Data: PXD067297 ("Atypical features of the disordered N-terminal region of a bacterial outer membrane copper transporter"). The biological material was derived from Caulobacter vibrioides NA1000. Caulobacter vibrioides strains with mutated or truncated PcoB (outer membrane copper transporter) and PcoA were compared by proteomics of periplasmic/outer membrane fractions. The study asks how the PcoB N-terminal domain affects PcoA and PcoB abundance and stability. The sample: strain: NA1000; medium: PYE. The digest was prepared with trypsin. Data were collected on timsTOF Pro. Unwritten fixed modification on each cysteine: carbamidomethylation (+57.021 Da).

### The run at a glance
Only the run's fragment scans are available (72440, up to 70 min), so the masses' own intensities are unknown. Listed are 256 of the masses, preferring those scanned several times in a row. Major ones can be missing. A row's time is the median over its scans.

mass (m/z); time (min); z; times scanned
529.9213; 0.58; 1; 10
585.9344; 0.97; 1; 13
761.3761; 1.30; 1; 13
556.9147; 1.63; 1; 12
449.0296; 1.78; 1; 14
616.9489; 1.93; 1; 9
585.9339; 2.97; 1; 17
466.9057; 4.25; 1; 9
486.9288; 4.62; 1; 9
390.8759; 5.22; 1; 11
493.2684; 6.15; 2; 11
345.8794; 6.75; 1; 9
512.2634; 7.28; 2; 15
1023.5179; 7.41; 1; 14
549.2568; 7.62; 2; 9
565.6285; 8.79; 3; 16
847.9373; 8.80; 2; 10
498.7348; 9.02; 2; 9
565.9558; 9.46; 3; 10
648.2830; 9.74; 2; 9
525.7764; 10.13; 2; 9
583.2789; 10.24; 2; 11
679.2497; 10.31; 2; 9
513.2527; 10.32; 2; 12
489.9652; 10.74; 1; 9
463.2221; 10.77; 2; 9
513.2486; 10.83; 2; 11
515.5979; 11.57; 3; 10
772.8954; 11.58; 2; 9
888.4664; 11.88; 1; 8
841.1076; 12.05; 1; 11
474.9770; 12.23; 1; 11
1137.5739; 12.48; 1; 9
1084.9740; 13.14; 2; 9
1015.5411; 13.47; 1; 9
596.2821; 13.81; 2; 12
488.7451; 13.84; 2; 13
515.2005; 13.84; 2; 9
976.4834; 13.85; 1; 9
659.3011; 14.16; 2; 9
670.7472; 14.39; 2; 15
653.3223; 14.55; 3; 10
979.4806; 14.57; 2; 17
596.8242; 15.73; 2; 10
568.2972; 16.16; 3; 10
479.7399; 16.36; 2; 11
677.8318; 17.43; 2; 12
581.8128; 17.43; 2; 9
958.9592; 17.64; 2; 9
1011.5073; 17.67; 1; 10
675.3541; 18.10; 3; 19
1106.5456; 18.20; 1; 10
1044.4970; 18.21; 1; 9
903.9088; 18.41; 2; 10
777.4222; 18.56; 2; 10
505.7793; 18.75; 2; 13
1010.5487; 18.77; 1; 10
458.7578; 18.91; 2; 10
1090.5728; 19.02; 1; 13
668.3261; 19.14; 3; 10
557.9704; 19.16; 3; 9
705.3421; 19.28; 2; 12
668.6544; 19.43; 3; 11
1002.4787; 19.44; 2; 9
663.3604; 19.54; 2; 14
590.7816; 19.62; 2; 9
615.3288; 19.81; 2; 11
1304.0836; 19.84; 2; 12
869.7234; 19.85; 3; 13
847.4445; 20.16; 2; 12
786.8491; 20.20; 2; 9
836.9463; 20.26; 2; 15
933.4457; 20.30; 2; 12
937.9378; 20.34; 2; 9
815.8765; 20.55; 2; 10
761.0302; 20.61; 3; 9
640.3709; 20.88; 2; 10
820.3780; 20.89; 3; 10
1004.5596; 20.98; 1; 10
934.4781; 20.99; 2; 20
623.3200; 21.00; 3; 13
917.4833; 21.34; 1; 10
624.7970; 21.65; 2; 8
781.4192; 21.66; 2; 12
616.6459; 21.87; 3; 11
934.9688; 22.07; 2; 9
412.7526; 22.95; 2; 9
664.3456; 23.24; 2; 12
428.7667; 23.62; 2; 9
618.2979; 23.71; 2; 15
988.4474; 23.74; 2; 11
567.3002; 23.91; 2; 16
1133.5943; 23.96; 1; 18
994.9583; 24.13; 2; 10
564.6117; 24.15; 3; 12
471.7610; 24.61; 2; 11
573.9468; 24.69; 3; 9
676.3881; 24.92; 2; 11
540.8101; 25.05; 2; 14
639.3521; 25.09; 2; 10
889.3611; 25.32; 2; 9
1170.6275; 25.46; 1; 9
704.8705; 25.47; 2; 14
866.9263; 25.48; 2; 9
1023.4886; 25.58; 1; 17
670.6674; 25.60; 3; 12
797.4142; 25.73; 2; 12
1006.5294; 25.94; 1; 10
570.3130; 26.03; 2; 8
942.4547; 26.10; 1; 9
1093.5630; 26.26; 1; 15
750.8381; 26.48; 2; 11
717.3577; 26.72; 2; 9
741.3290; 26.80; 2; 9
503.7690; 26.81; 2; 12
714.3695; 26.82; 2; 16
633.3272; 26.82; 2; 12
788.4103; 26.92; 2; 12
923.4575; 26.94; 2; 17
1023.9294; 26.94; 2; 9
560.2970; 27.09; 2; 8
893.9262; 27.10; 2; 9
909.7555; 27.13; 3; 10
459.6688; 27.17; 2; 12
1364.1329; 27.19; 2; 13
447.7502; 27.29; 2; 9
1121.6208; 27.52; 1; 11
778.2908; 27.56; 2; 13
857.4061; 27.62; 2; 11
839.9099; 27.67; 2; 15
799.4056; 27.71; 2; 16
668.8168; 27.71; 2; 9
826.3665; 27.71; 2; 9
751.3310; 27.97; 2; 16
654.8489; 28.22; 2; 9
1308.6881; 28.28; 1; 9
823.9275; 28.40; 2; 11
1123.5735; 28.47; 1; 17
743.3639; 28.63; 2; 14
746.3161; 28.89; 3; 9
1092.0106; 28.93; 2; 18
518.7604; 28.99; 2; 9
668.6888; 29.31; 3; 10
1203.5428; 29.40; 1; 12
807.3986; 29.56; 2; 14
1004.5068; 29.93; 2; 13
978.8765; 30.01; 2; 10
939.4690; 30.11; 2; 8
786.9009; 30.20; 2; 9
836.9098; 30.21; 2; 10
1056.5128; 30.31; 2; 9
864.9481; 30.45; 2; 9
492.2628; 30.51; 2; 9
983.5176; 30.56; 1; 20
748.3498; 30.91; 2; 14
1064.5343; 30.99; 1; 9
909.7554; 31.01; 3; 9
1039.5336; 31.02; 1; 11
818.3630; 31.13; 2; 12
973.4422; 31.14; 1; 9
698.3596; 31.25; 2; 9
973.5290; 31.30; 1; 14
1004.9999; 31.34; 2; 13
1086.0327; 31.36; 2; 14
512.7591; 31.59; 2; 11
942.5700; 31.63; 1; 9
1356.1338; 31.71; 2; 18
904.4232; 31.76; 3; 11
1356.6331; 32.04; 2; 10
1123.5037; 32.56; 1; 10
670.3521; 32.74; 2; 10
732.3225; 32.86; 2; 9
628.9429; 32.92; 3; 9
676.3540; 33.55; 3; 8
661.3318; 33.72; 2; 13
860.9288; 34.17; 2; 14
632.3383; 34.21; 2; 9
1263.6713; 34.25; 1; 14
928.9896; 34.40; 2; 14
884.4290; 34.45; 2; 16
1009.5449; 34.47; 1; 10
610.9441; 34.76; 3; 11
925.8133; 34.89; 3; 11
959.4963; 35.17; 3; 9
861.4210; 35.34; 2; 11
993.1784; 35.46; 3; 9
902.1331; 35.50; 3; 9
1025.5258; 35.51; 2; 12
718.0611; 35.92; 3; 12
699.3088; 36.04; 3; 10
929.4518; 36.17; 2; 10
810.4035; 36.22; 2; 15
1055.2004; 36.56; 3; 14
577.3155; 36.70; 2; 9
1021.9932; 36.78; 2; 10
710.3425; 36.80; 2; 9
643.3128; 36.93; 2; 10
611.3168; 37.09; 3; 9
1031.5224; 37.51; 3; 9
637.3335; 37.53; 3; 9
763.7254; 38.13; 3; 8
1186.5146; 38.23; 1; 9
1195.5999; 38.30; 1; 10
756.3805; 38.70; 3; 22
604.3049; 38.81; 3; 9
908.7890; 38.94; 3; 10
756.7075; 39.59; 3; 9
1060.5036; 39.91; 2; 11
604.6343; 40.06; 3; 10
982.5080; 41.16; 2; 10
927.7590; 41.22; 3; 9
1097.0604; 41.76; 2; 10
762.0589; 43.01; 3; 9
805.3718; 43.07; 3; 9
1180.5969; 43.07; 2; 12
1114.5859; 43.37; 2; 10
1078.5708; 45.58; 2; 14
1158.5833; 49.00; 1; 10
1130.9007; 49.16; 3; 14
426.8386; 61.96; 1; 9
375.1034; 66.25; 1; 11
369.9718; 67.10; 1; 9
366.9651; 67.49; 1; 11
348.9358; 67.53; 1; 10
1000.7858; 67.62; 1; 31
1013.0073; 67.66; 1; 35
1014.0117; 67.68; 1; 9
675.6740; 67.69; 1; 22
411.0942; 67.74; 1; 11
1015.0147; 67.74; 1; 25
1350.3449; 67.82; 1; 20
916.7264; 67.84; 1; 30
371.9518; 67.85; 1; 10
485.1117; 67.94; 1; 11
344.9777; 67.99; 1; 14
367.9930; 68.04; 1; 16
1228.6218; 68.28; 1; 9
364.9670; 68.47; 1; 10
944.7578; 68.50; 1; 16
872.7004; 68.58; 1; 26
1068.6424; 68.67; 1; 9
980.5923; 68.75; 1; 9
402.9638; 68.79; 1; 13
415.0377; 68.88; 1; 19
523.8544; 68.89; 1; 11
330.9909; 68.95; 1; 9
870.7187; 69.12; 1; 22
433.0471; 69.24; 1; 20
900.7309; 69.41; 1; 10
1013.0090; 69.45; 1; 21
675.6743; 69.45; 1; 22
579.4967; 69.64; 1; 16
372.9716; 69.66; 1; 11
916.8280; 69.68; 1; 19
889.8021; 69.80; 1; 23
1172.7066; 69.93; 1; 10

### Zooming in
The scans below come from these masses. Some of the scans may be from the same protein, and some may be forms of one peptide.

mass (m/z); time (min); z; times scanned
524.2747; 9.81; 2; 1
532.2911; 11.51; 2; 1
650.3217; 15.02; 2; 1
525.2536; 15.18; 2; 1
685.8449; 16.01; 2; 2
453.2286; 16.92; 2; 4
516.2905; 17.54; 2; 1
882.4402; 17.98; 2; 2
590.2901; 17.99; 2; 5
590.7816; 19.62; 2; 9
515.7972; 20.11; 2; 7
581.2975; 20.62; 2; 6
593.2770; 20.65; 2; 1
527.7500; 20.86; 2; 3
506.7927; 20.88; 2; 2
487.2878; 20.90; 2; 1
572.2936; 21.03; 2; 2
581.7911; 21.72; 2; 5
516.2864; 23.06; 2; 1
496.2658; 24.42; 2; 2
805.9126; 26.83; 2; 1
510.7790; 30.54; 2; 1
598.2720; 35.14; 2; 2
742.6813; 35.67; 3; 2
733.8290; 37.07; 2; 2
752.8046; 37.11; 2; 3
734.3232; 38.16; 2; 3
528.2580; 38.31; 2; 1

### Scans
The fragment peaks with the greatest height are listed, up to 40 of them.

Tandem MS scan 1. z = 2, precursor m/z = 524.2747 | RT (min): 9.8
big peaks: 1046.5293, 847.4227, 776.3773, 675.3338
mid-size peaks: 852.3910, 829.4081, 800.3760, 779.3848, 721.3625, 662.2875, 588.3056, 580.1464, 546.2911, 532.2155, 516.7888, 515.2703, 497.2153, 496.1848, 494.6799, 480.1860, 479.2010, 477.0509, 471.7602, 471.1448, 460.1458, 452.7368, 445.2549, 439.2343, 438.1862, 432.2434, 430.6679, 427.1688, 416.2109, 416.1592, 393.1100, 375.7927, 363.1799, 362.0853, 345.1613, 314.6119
Assignments: 588.3056 y6 | 675.3338 y7 | 847.4227 y9 | 776.3773 b9 | 829.4081 y9-H2O | 515.2703 precursor-H2O++
Possible identities:
1) TVATSTGSAPR 0.80
Protein: Endolytic peptidoglycan transglycosylase RlpA (rlpA, A0A0H3CAL0), if the peptide is right

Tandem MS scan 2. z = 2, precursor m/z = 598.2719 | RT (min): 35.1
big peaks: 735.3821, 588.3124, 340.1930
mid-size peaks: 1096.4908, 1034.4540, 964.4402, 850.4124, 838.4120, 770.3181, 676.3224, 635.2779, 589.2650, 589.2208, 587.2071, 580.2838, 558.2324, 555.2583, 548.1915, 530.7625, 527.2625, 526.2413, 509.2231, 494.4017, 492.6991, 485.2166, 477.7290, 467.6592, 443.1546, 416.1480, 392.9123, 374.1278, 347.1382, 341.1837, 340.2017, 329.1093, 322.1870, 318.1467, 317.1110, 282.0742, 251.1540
Assignments: 340.2017 y3 | 588.3124 y5 | 735.3821 y6 | 850.4124 y7 | 964.4402 y8 | 526.2413 y9++ | 322.1870 y3-H2O | 1034.4540 y9-NH3 | 329.1093 b4-NH3 | 443.1546 b5-H2O | 589.2650 precursor-H2O++ | 317.1110 internal SND | 374.1278 internal GSND
Possible identities:
1) SGSNDFTFALH 0.99
Protein: OAR protein (CCNA_00974, A0A0H3C6X0)

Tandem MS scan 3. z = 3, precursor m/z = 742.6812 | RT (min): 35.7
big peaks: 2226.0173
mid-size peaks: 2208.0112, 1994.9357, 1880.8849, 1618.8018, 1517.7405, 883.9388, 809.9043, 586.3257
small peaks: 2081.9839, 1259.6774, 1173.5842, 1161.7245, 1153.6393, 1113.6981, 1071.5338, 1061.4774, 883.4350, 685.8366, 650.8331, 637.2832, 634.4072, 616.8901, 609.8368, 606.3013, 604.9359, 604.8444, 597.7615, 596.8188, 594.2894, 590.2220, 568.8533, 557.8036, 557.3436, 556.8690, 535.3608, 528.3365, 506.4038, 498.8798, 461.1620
Relative to scan 2, the neutral mass is about 1030.49 Da heavier. Moved by the same mass: that scan's y5 to 1618.8018 (y14 here), y7 to 1880.8849 (y16 here), y8 to 1994.9357 (y17 here).
Assignments: 586.3257 y5 | 685.8366 y12++ | 1517.7405 y13 | 1618.8018 y14 | 809.9043 y14++ | 883.4350 y15++ | 1880.8849 y16 | 1994.9357 y17 | 2081.9839 y18 | 461.1620 b5 | 1061.4774 y19-NH3++ | 590.2220 b6-H2O | 2226.0173 precursor | 883.9388 y15++ isotope
Possible identities:
1) SGSNDFTFALHGNYEPNSLR 0.90
Protein: OAR protein (CCNA_00974, A0A0H3C6X0)

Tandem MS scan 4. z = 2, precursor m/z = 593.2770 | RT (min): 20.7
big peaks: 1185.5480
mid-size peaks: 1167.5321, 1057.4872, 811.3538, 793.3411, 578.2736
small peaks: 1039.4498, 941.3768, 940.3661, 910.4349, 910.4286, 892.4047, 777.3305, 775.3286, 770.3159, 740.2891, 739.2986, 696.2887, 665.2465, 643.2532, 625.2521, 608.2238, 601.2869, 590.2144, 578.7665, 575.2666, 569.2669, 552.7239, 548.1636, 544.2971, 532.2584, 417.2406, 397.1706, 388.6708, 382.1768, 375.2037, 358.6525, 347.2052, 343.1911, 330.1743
Assignments: 417.2406 y4 | 643.2532 y6 | 811.3538 y8 | 910.4286 y9 | 1057.4872 y10 | 375.2037 b4 | 940.3661 b10 | 1039.4498 b11 | 343.1911 y3-NH3 | 625.2521 y6-H2O | 696.2887 y7-H2O | 793.3411 y8-H2O | 397.1706 y8-H2O++ | 892.4047 y9-H2O | 347.2052 a4 | 1185.5480 precursor
Possible identities:
1) AGFVPASDGNVK plus an aluminium ion in place of three protons (+23.958 Da), site not determined 0.90
Protein: OAR protein (CCNA_00974, A0A0H3C6X0)

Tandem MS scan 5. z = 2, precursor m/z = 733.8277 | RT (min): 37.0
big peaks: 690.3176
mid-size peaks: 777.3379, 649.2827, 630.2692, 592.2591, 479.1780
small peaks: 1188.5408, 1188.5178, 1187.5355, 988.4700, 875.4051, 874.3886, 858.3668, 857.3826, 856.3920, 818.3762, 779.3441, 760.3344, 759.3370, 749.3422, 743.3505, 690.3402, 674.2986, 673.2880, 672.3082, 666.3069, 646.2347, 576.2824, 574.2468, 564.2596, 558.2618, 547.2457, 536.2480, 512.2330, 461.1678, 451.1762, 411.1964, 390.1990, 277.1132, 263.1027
Assignments: 536.2480 y5 | 690.3176 y7 | 818.3762 y8 | 875.4051 y9 | 988.4700 y10 | 479.1780 b4 | 592.2591 b5 | 649.2827 b6 | 777.3379 b7 | 874.3886 b8 | 1187.5355 b12 | 263.1027 y2-NH3 | 673.2880 y7-NH3 | 858.3668 y9-NH3 | 461.1678 b4-H2O | 574.2468 b5-H2O | 759.3370 b7-H2O | 856.3920 b8-H2O | 857.3826 b8-NH3 | 749.3422 a7 | 390.1990 internal FEL | 411.1964 internal QPGQ | 558.2618 internal PGQGAF | 1188.5408 b12 isotope
Possible identities:
1) SDFELGQPGQGAFN 0.99
Protein: Imidazolonepropionase related amidohydrolase (CCNA_02050, A0A0H3C824)

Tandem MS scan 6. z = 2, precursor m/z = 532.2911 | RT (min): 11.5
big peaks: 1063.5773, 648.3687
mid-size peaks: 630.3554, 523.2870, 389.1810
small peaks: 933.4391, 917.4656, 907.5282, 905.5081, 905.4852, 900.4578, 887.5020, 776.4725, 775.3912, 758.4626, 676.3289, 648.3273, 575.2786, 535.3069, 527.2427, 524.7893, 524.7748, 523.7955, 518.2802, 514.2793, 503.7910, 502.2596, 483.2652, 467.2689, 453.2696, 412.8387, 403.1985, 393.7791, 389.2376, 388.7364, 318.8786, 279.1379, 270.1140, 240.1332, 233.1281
Assignments: 648.3687 y5 | 776.4725 y6 | 388.7364 y6++ | 905.5081 y7 | 503.7910 y8++ | 676.3289 b6 | 917.4656 b8 | 887.5020 y7-H2O | 900.4578 b8-NH3 | 523.2870 precursor-H2O++ | 1063.5773 precursor | 389.1810 internal PYQ
Possible identities:
1) GTEKPYQIK 0.99
Protein: Endolytic peptidoglycan transglycosylase RlpA (rlpA, A0A0H3CAL0)

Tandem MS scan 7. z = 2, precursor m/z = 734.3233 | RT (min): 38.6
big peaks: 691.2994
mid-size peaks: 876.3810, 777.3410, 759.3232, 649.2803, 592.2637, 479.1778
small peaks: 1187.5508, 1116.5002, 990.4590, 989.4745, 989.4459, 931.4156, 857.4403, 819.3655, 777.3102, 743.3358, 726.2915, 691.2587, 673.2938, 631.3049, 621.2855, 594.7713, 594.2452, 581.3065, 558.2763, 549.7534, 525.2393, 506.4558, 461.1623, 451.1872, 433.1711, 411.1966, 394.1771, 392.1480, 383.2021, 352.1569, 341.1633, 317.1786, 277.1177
Against scan 5, this peptide measures about 0.99 Da heavier. Recurring here: scan 5's b4, b5, b6, b7 and b12. Shifted by that mass: scan 5's y7 to 691.2994, y8 to 819.3655, y9 to 876.3810, y10 to 989.4745.
Assignments: 352.1569 y3 | 594.2452 y6 | 691.2994 y7 | 819.3655 y8 | 876.3810 y9 | 989.4745 y10 | 479.1778 b4 | 592.2637 b5 | 649.2803 b6 | 777.3410 b7 | 931.4156 b9 | 1116.5002 b11 | 1187.5508 b12 | 392.1480 y4-NH3 | 461.1623 b4-H2O | 759.3232 b7-H2O | 621.2855 a6 | 277.1177 internal FE | 411.1966 internal QPGQ
Possible identities:
1) SDFELGQPGQGAFN[Deamidated] 0.95
Protein: Imidazolonepropionase related amidohydrolase (CCNA_02050, A0A0H3C824)

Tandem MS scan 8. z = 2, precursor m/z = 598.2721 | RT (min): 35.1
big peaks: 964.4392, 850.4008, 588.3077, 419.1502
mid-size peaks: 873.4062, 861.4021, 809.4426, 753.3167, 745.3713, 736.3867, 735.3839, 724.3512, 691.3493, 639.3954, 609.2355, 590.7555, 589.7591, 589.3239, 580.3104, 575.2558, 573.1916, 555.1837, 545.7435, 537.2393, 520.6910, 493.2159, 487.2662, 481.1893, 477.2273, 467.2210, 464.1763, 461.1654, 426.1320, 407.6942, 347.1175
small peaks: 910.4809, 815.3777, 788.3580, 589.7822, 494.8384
Same precursor as scan 2 and at about the same time. Recurring here: scan 2's y5, y6, y7 and y8.
Assignments: 487.2662 y4 | 588.3077 y5 | 735.3839 y6 | 850.4008 y7 | 964.4392 y8 | 461.1654 b5 | 545.7435 y10-H2O++ | 589.7591 precursor-NH3++ | 464.1763 internal SNDF
Possible identities:
1) SGSNDFTFALH 0.99
Protein: OAR protein (CCNA_00974, A0A0H3C6X0)

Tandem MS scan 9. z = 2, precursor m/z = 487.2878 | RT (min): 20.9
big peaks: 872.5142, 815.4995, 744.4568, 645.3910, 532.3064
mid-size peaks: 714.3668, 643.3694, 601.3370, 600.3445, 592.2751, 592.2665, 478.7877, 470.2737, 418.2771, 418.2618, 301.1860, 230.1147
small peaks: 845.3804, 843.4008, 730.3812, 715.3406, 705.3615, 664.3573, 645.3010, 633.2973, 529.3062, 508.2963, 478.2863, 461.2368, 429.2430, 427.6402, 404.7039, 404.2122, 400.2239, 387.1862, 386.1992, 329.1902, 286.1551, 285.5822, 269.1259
Assignments: 418.2618 y4 | 532.3064 y5 | 645.3910 y6 | 744.4568 y7 | 815.4995 y8 | 872.5142 y9 | 230.1147 b3 | 478.2863 precursor-H2O++ | 386.1992 internal NAVT
Possible identities:
1) TGAVINAVTK 0.99
Protein: OAR protein (CCNA_00974, A0A0H3C6X0)

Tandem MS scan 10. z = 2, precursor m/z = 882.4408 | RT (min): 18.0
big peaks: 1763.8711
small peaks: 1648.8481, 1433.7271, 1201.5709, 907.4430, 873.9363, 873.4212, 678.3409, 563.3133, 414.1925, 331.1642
Assignments: 563.3133 y5 | 678.3409 y6 | 907.4430 y8 | 1433.7271 y13 | 1648.8481 y15 | 331.1642 b3 | 1201.5709 b11 | 873.9363 precursor-NH3++ | 1763.8711 precursor
Possible identities:
1) DKSPNTTITQN[Deamidated]SLTSR 0.90
Protein: OAR protein (CCNA_00974, A0A0H3C6X0)

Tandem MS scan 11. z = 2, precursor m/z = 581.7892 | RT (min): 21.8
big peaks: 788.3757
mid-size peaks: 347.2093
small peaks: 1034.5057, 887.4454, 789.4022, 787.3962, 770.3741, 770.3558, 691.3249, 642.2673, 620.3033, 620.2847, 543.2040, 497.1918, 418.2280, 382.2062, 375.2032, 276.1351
Against scan 4, the neutral mass is about 22.98 Da lighter. Shared peaks include scan 4's b4. Moved by the same mass: that scan's y6 to 620.2847, y8 to 788.3757, y9 to 887.4454, y10 to 1034.5057.
Assignments: 418.2280 y4 | 620.2847 y6 | 691.3249 y7 | 788.3757 y8 | 887.4454 y9 | 1034.5057 y10 | 276.1351 b3 | 375.2032 b4 | 770.3741 y8-H2O | 347.2093 a4 | 543.2040 internal PASDGN[Deamidated]
Possible identities:
1) AGFVPASDGN[Deamidated]VK 0.95
Protein: OAR protein (CCNA_00974, A0A0H3C6X0)

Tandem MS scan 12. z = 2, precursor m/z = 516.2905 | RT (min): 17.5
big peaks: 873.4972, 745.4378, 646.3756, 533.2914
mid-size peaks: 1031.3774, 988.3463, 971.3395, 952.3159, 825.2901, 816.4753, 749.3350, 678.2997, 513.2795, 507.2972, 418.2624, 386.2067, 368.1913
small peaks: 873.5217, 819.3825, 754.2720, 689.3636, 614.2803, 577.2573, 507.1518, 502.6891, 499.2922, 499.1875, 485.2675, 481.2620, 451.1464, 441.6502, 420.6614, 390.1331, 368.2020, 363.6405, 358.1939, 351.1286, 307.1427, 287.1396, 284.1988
Assignments: 418.2624 y4 | 533.2914 y5 | 646.3756 y6 | 745.4378 y7 | 816.4753 y8 | 873.4972 y9 | 287.1396 b4 | 386.2067 b5 | 499.2922 b6 | 368.1913 b5-H2O
Possible identities:
1) GTGAVIN[Deamidated]AVTK 0.99
Protein: OAR protein (CCNA_00974, A0A0H3C6X0)

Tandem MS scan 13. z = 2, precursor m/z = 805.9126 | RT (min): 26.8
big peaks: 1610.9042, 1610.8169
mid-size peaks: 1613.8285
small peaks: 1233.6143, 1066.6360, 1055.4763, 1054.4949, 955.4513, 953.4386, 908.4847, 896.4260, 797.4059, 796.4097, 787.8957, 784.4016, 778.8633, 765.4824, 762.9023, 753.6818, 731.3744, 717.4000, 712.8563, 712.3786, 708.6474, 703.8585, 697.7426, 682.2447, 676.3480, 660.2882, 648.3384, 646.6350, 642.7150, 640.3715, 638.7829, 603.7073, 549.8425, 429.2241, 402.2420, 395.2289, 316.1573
Assignments: 676.3480 y6 | 896.4260 y8 | 953.4386 y9 | 1054.4949 y10 | 648.3384 y12++ | 712.8563 y13++ | 703.8585 y13-H2O++ | 640.3715 b6-H2O | 797.4059 precursor-NH3++ | 1610.8169 precursor
Possible identities:
1) SVEIKTGGYPAEFGR 0.90
Protein: OAR protein (CCNA_00974, A0A0H3C6X0)

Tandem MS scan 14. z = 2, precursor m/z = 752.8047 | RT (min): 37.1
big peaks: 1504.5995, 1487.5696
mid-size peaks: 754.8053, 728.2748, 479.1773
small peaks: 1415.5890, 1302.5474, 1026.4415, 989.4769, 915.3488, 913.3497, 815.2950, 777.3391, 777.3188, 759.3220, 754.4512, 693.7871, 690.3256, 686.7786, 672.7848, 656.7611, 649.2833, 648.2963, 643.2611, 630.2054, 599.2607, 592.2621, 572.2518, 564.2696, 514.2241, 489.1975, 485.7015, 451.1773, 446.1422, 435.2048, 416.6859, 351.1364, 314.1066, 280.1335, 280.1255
Assignments: none made
Possible identities: no reliable match

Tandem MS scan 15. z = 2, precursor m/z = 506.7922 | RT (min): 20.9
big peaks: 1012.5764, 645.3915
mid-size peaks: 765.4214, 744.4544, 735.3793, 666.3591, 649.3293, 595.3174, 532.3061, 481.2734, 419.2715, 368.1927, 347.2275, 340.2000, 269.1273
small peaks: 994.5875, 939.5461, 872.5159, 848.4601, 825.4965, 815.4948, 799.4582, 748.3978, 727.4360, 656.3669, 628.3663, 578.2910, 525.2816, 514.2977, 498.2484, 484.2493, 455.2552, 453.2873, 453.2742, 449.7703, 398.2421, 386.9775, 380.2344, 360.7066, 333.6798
Relative to scan 9, this peptide measures about 39.01 Da heavier. Recurring here: scan 9's y5, y6, y7, y8 and y9.
Assignments: 347.2275 y3 | 532.3061 y5 | 645.3915 y6 | 744.4544 y7 | 815.4948 y8 | 872.5159 y9 | 368.1927 b5 | 481.2734 b6 | 595.3174 b7 | 666.3591 b8 | 765.4214 b9 | 514.2977 y5-H2O | 628.3663 y6-NH3 | 727.4360 y7-NH3 | 578.2910 b7-NH3 | 649.3293 b8-NH3 | 748.3978 b9-NH3 | 848.4601 b10-H2O | 1012.5764 precursor
Possible identities:
1) GT[Dehydrated]GAVINAVTK 0.90
Protein: OAR protein (CCNA_00974, A0A0H3C6X0)

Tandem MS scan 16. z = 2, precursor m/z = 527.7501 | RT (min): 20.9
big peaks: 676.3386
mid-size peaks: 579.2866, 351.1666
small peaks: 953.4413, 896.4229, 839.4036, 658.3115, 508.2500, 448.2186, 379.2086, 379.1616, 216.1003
Compared with scan 13, the neutral mass is about 556.33 Da lighter. Recurring here: scan 13's y6, y8 and y9.
Assignments: 379.2086 y3 | 508.2500 y4 | 579.2866 y5 | 676.3386 y6 | 839.4036 y7 | 896.4229 y8 | 953.4413 y9 | 216.1003 b3 | 379.1616 b4 | 351.1666 a4
Possible identities:
1) TGGYPAEFGR 0.99
Protein: OAR protein (CCNA_00974, A0A0H3C6X0)

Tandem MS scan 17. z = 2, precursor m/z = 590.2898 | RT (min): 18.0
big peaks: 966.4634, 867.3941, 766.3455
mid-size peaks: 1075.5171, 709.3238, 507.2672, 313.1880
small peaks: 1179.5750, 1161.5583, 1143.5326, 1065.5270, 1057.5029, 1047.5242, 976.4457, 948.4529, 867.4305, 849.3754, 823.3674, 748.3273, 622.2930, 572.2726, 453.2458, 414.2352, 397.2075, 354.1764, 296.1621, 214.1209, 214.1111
Assignments: 507.2672 y4 | 622.2930 y5 | 709.3238 y6 | 766.3455 y7 | 867.3941 y8 | 966.4634 y9 | 1065.5270 y10 | 214.1209 b2 | 313.1880 b3 | 414.2352 b4 | 748.3273 y7-H2O | 849.3754 y8-H2O | 948.4529 y9-H2O | 1047.5242 y10-H2O | 296.1621 b3-NH3 | 397.2075 b4-NH3 | 453.2458 b5-H2O | 1179.5750 precursor
Possible identities:
1) NVVTGSDGQFR 0.99
Protein: OAR protein (CCNA_00974, A0A0H3C6X0)

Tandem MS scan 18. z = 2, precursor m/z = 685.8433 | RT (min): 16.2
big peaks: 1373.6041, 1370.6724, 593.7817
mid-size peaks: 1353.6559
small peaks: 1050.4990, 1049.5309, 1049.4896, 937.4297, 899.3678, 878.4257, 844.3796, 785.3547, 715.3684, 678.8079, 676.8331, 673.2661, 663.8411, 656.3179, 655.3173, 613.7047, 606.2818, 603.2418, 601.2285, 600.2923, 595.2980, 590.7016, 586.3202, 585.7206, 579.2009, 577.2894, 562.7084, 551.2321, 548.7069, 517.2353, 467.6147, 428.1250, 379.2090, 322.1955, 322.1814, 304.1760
Assignments: 586.3202 y5 | 715.3684 y6 | 878.4257 y7 | 1049.4896 y9 | 593.7817 y10++ | 322.1814 b3 | 379.2090 b4 | 656.3179 b6 | 785.3547 b7 | 304.1760 b3-H2O | 676.8331 precursor-H2O++ | 1370.6724 precursor
Possible identities:
1) ALHGNYEPNSLR 0.99
Protein: OAR protein (CCNA_00974, A0A0H3C6X0)

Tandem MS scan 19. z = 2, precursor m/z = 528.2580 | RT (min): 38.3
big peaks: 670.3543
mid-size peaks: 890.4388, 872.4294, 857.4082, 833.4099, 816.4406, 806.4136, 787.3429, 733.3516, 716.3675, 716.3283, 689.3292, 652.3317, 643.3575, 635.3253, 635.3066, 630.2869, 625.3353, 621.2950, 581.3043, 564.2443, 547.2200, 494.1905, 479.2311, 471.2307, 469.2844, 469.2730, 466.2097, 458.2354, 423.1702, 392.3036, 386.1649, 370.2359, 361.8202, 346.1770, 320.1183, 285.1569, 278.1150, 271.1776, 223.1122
Assignments: 386.1649 y3 | 469.2730 b6 | 670.3543 b8 | 833.4099 b9 | 890.4388 b10 | 652.3317 b8-H2O | 872.4294 b10-H2O
Possible identities:
1) VGIGAASNYGF 0.30
Protein: OAR protein (CCNA_00974, A0A0H3C6X0), if the peptide is right

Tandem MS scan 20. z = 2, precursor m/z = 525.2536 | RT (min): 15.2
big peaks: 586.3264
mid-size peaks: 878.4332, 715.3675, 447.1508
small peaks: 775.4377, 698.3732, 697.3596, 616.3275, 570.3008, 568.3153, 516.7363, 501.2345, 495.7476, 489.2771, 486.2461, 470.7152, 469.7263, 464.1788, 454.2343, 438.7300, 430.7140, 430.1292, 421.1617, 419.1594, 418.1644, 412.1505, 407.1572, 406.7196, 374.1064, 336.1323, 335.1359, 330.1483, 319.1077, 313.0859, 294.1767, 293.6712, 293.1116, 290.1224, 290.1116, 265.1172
Against scan 18, this peptide measures about 321.18 Da lighter. The peaks in common include that scan's y5, y6 and y7. Moved by the same mass: that scan's b6 to 335.1359 (b3 here), b7 to 464.1788 (b4 here).
Assignments: 489.2771 y4 | 586.3264 y5 | 293.6712 y5++ | 715.3675 y6 | 878.4332 y7 | 335.1359 b3 | 464.1788 b4 | 568.3153 y5-H2O | 697.3596 y6-H2O | 430.7140 y7-H2O++ | 447.1508 b4-NH3 | 516.7363 precursor-NH3++ | 265.1172 internal YE-CO | 293.1116 internal YE | 407.1572 internal NYE
Possible identities:
1) GNYEPNSLR 0.99
Protein: OAR protein (CCNA_00974, A0A0H3C6X0)

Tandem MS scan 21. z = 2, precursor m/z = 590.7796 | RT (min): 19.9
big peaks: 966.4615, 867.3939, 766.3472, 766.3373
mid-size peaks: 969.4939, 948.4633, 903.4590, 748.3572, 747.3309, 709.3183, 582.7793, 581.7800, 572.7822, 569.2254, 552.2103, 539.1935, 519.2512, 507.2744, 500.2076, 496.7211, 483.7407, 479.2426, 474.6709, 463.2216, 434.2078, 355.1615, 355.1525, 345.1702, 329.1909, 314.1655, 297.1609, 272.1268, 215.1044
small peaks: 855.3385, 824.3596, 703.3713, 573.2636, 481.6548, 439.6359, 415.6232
Relative to scan 17, the neutral mass is about 0.98 Da heavier. Shared peaks include that scan's y4, y6, y7, y8 and y9. Shifted by that mass: that scan's b2 to 215.1044, b3 to 314.1655.
Assignments: 507.2744 y4 | 709.3183 y6 | 355.1615 y6++ | 766.3472 y7 | 867.3939 y8 | 434.2078 y8++ | 966.4615 y9 | 483.7407 y9++ | 215.1044 b2 | 314.1655 b3 | 948.4633 y9-H2O | 581.7800 precursor-H2O++
Possible identities:
1) N[Deamidated]VVTGSDGQFR 0.95
Protein: OAR protein (CCNA_00974, A0A0H3C6X0)

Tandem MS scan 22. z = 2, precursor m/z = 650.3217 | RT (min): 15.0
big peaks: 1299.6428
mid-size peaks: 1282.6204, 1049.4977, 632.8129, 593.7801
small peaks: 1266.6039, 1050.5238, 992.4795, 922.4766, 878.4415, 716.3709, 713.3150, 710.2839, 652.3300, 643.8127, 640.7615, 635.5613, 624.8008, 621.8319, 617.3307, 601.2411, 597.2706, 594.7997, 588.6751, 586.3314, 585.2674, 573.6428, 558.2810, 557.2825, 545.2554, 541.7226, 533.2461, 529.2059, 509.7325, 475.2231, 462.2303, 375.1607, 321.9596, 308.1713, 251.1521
Compared with scan 18, this peptide measures about 71.04 Da lighter. Shared peaks include that scan's y5, y7, y9 and y10++. Moved by the same mass: that scan's b4 to 308.1713 (b3 here), b6 to 585.2674 (b5 here).
Assignments: 586.3314 y5 | 878.4415 y7 | 992.4795 y8 | 1049.4977 y9 | 593.7801 y10++ | 251.1521 b2 | 308.1713 b3 | 585.2674 b5 | 557.2825 a5 | 1299.6428 precursor
Possible identities:
1) LHGNYEPNSLR 0.99
Protein: OAR protein (CCNA_00974, A0A0H3C6X0)

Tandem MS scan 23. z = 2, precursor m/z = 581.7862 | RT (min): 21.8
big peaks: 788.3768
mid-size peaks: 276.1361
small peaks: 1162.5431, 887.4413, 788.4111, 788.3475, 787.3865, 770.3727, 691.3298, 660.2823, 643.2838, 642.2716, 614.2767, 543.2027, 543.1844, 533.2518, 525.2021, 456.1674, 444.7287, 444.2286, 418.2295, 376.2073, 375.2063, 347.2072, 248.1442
The same precursor as scan 11 and at about the same time. Shared peaks include scan 11's b3, b4, y4, y7, y8 and y9.
Assignments: 418.2295 y4 | 533.2518 y5 | 691.3298 y7 | 788.3768 y8 | 887.4413 y9 | 444.2286 y9++ | 276.1361 b3 | 375.2063 b4 | 770.3727 y8-H2O | 248.1442 a3 | 347.2072 a4 | 543.2027 internal PASDGN[Deamidated] | 444.7287 y9++ isotope
Possible identities:
1) AGFVPASDGN[Deamidated]VK 0.85
Protein: OAR protein (CCNA_00974, A0A0H3C6X0)

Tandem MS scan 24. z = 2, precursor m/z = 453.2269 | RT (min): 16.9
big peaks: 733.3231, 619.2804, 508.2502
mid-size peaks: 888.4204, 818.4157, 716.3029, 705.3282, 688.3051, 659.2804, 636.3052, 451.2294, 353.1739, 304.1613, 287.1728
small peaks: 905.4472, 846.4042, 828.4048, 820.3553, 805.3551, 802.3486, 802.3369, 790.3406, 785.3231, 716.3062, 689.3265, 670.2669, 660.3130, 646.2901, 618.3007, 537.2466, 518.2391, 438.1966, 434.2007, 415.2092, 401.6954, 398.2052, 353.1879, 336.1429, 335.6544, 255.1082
Assignments: 304.1613 y2 | 451.2294 y3 | 508.2502 y4 | 636.3052 y5 | 705.3282 y6 | 353.1739 y6++ | 818.4157 y7 | 398.2052 b4 | 434.2007 y3-NH3 | 618.3007 y5-H2O | 619.2804 y5-NH3 | 688.3051 y6-NH3 | 438.1966 b5-NH3 | 905.4472 precursor | 255.1082 internal S[Dehydrated]QG
Possible identities:
1) SLS[Dehydrated]QGFER 0.90
Protein: OAR protein (CCNA_00974, A0A0H3C6X0)

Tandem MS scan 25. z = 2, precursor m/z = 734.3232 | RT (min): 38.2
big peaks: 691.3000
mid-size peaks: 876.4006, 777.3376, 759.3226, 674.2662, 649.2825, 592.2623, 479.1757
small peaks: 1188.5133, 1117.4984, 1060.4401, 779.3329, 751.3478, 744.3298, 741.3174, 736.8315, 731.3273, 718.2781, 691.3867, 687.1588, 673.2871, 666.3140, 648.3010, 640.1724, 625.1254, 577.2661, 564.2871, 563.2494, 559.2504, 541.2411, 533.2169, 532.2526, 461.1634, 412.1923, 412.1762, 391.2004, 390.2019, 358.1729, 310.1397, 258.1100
The same precursor as scan 7 and at about the same time. A modification may sit on another residue here, which would move the fragments between the two sites. Recurring here: scan 7's b4, b5, b6, b7, y7 and y9.
Assignments: 691.3000 y7 | 876.4006 y9 | 479.1757 b4 | 592.2623 b5 | 649.2825 b6 | 777.3376 b7 | 1060.4401 b10 | 1117.4984 b11 | 1188.5133 b12 | 674.2662 y7-NH3 | 461.1634 b4-H2O | 759.3226 b7-H2O | 258.1100 internal Q[Deamidated]GA | 390.2019 internal FEL | 559.2504 internal PGQ[Deamidated]GAF
Possible identities:
1) SDFELGQPGQ[Deamidated]GAFN 0.95
Protein: Imidazolonepropionase related amidohydrolase (CCNA_02050, A0A0H3C824)

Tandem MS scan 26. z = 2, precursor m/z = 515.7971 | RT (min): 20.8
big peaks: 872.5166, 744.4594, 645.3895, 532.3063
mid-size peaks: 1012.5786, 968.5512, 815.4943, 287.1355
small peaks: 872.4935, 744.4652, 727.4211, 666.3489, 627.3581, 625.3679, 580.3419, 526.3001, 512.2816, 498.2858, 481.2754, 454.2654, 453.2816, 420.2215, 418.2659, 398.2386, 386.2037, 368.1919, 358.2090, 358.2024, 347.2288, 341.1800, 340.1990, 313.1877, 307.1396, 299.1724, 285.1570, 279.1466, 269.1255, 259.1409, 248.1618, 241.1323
Relative to scan 12, this peptide measures about 0.99 Da lighter. Shared peaks include scan 12's b4, b5 and y4. Shifted by that mass: that scan's y5 to 532.3063, y6 to 645.3895, y7 to 744.4594, y8 to 815.4943, y9 to 872.5166.
Assignments: 248.1618 y2 | 347.2288 y3 | 418.2659 y4 | 532.3063 y5 | 645.3895 y6 | 744.4594 y7 | 815.4943 y8 | 872.5166 y9 | 287.1355 b4 | 386.2037 b5 | 727.4211 y7-NH3 | 269.1255 b4-H2O | 368.1919 b5-H2O | 481.2754 b6-H2O | 666.3489 b8-H2O | 259.1409 a4 | 358.2090 a5 | 285.1570 internal NAV | 299.1724 internal INA | 398.2386 internal AVIN
Possible identities:
1) GTGAVINAVTK 0.99
Protein: OAR protein (CCNA_00974, A0A0H3C6X0)

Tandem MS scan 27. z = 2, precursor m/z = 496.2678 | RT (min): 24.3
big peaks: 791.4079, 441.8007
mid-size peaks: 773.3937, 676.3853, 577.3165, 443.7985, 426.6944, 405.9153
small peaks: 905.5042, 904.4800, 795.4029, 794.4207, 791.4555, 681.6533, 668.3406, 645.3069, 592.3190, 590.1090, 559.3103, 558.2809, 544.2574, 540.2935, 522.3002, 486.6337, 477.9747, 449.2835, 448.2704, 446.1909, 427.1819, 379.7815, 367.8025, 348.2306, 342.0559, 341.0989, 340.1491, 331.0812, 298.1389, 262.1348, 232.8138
Assignments: 448.2704 y4 | 577.3165 y5 | 676.3853 y6 | 791.4079 y7 | 904.4800 y8 | 544.2574 b5 | 645.3069 b6 | 559.3103 y5-H2O | 773.3937 y7-H2O | 298.1389 b3-H2O
Possible identities:
1) SIDVETLSK 0.99
Protein: OAR protein (CCNA_00974, A0A0H3C6X0)

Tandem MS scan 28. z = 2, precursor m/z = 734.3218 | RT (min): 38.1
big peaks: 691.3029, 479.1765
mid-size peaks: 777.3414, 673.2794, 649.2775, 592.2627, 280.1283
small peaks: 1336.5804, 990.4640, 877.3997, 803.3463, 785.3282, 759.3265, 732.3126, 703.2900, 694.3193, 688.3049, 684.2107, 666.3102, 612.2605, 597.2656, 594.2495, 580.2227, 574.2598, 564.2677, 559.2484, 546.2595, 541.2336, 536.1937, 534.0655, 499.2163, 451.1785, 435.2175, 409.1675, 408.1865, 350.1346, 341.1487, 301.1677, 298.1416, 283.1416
The same precursor as scan 25 and at about the same time. Recurring here: scan 25's b4, b5, b6, b7 and y7.
Assignments: 280.1283 y2 | 408.1865 y4 | 594.2495 y6 | 691.3029 y7 | 350.1346 b3 | 479.1765 b4 | 592.2627 b5 | 649.2775 b6 | 777.3414 b7 | 759.3265 b7-H2O | 451.1785 a4 | 564.2677 a5 | 283.1416 internal GQP | 559.2484 internal PGQ[Deamidated]GAF
Possible identities:
1) SDFELGQPGQ[Deamidated]GAFN 0.95
Protein: Imidazolonepropionase related amidohydrolase (CCNA_02050, A0A0H3C824)

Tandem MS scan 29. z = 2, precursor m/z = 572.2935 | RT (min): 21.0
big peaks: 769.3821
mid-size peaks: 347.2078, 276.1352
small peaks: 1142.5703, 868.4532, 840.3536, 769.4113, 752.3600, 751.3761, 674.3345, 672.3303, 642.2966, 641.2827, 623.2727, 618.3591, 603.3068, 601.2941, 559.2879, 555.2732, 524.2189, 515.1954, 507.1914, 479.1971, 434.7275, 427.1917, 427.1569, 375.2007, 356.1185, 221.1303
Assignments: 601.2941 y6 | 672.3303 y7 | 769.3821 y8 | 868.4532 y9 | 434.7275 y9++ | 276.1352 b3 | 375.2007 b4 | 751.3761 y8-H2O | 752.3600 y8-NH3 | 347.2078 a4 | 356.1185 internal SD[Dehydrated]GN
Possible identities:
1) AGFVPASD[Dehydrated]GNVK 0.20
2) AGFVPAS[Dehydrated]DGNVK 0.15
Protein: OAR protein (CCNA_00974, A0A0H3C6X0), if the peptide is right

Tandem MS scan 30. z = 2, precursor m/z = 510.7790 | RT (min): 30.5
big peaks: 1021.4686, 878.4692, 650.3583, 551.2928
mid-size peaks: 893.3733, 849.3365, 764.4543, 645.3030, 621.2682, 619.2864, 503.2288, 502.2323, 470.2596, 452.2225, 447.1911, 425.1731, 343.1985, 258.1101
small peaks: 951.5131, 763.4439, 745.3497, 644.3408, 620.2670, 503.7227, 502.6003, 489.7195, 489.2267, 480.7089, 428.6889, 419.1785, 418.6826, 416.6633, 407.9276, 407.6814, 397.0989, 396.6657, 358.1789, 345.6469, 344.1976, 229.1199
Assignments: 452.2225 y3 | 551.2928 y4 | 650.3583 y5 | 763.4439 y6 | 878.4692 y7 | 258.1101 b3 | 470.2596 b5 | 229.1199 internal DL
Possible identities:
1) AADLVVW[Trp->Kynurenin]SR 0.85
Protein: Imidazolonepropionase related amidohydrolase (CCNA_02050, A0A0H3C824)

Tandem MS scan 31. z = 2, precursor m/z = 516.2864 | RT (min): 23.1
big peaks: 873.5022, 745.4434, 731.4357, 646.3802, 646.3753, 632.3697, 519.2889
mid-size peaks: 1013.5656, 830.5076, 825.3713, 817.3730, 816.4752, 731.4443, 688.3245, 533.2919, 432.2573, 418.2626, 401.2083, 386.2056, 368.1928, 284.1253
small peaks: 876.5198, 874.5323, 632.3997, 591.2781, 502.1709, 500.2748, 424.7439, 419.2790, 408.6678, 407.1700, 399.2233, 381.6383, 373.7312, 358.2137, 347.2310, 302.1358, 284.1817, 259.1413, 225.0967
Same precursor as scan 12, but 6 min later. The peaks in common include scan 12's b5, y4, y5, y6, y7, y8 and y9.
Assignments: 347.2310 y3 | 418.2626 y4 | 533.2919 y5 | 646.3753 y6 | 745.4434 y7 | 816.4752 y8 | 873.5022 y9 | 386.2056 b5 | 368.1928 b5-H2O | 399.2233 internal AVIN[Deamidated]
Possible identities:
1) GTGAVIN[Deamidated]AVTK 0.99
Protein: OAR protein (CCNA_00974, A0A0H3C6X0)

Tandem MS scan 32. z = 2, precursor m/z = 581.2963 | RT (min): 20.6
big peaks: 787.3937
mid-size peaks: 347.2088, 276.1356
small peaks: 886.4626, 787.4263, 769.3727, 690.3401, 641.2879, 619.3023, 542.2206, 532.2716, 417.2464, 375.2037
Relative to scan 23, this peptide measures about 0.98 Da lighter. The peaks in common include that scan's b3 and b4. Moved by the same mass: scan 23's y4 to 417.2464, y5 to 532.2716, y7 to 690.3401, y8 to 787.3937, y9 to 886.4626.
Assignments: 417.2464 y4 | 532.2716 y5 | 619.3023 y6 | 690.3401 y7 | 787.3937 y8 | 886.4626 y9 | 276.1356 b3 | 375.2037 b4 | 769.3727 y8-H2O | 347.2088 a4 | 542.2206 internal PASDGN
Possible identities:
1) AGFVPASDGNVK 0.99
Protein: OAR protein (CCNA_00974, A0A0H3C6X0)

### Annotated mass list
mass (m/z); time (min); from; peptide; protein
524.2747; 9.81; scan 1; TVATSTGSAPR (uncertain); rlpA, if the peptide is right
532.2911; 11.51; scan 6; GTEKPYQIK; rlpA
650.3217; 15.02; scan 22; LHGNYEPNSLR; OAR protein (A0A0H3C6X0)
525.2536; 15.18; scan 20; GNYEPNSLR; OAR protein (A0A0H3C6X0)
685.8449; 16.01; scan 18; ALHGNYEPNSLR; OAR protein (A0A0H3C6X0)
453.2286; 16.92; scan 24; SLS[Dehydrated]QGFER; OAR protein (A0A0H3C6X0)
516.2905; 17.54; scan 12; GTGAVIN[Deamidated]AVTK; OAR protein (A0A0H3C6X0)
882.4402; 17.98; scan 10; DKSPNTTITQN[Deamidated]SLTSR; OAR protein (A0A0H3C6X0)
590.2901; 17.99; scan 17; NVVTGSDGQFR; OAR protein (A0A0H3C6X0)
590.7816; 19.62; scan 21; N[Deamidated]VVTGSDGQFR; OAR protein (A0A0H3C6X0)
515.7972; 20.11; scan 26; GTGAVINAVTK; OAR protein (A0A0H3C6X0)
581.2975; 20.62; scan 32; AGFVPASDGNVK; OAR protein (A0A0H3C6X0)
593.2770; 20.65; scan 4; AGFVPASDGNVK plus an aluminium ion in place of three protons (+23.958 Da), site not determined; OAR protein (A0A0H3C6X0)
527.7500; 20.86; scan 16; TGGYPAEFGR; OAR protein (A0A0H3C6X0)
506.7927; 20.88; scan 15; GT[Dehydrated]GAVINAVTK; OAR protein (A0A0H3C6X0)
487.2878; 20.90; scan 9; TGAVINAVTK; OAR protein (A0A0H3C6X0)
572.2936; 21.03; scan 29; AGFVPASD[Dehydrated]GNVK (only a guess); OAR protein (A0A0H3C6X0), if the peptide is right
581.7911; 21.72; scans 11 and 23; AGFVPASDGN[Deamidated]VK; OAR protein (A0A0H3C6X0)
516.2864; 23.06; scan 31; GTGAVIN[Deamidated]AVTK; OAR protein (A0A0H3C6X0)
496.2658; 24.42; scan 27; SIDVETLSK; OAR protein (A0A0H3C6X0)
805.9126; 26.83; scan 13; SVEIKTGGYPAEFGR; OAR protein (A0A0H3C6X0)
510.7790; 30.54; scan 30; AADLVVW[Trp->Kynurenin]SR; Imidazolonepropionase related amidohydrolase (A0A0H3C824)
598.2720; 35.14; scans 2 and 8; SGSNDFTFALH; OAR protein (A0A0H3C6X0)
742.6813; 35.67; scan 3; SGSNDFTFALHGNYEPNSLR; OAR protein (A0A0H3C6X0)
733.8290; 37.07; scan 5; SDFELGQPGQGAFN; Imidazolonepropionase related amidohydrolase (A0A0H3C824)
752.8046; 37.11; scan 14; no label; -
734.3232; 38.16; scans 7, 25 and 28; SDFELGQPGQGAFN[Deamidated]; Imidazolonepropionase related amidohydrolase (A0A0H3C824)
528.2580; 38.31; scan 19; VGIGAASNYGF (only a guess); OAR protein (A0A0H3C6X0), if the peptide is right

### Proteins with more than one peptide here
- Scans 2, 3, 4, 8, 9, 10, 11, 12, 13, 15, 16, 17, 18, 20, 21, 22, 23, 24, 26, 27, 31 and 32: 14 peptides of OAR protein (CCNA_00974, A0A0H3C6X0). These scans cover residues 72-90, 106-117, 160-168 and 241-302 of its 1055 residues. Scans 19 and 29 may belong here too.
- Scans 5, 7, 25, 28 and 30: 2 peptides of Imidazolonepropionase related amidohydrolase (CCNA_02050, A0A0H3C824). These scans cover residues 437-445 and 476-489 of its 489 residues.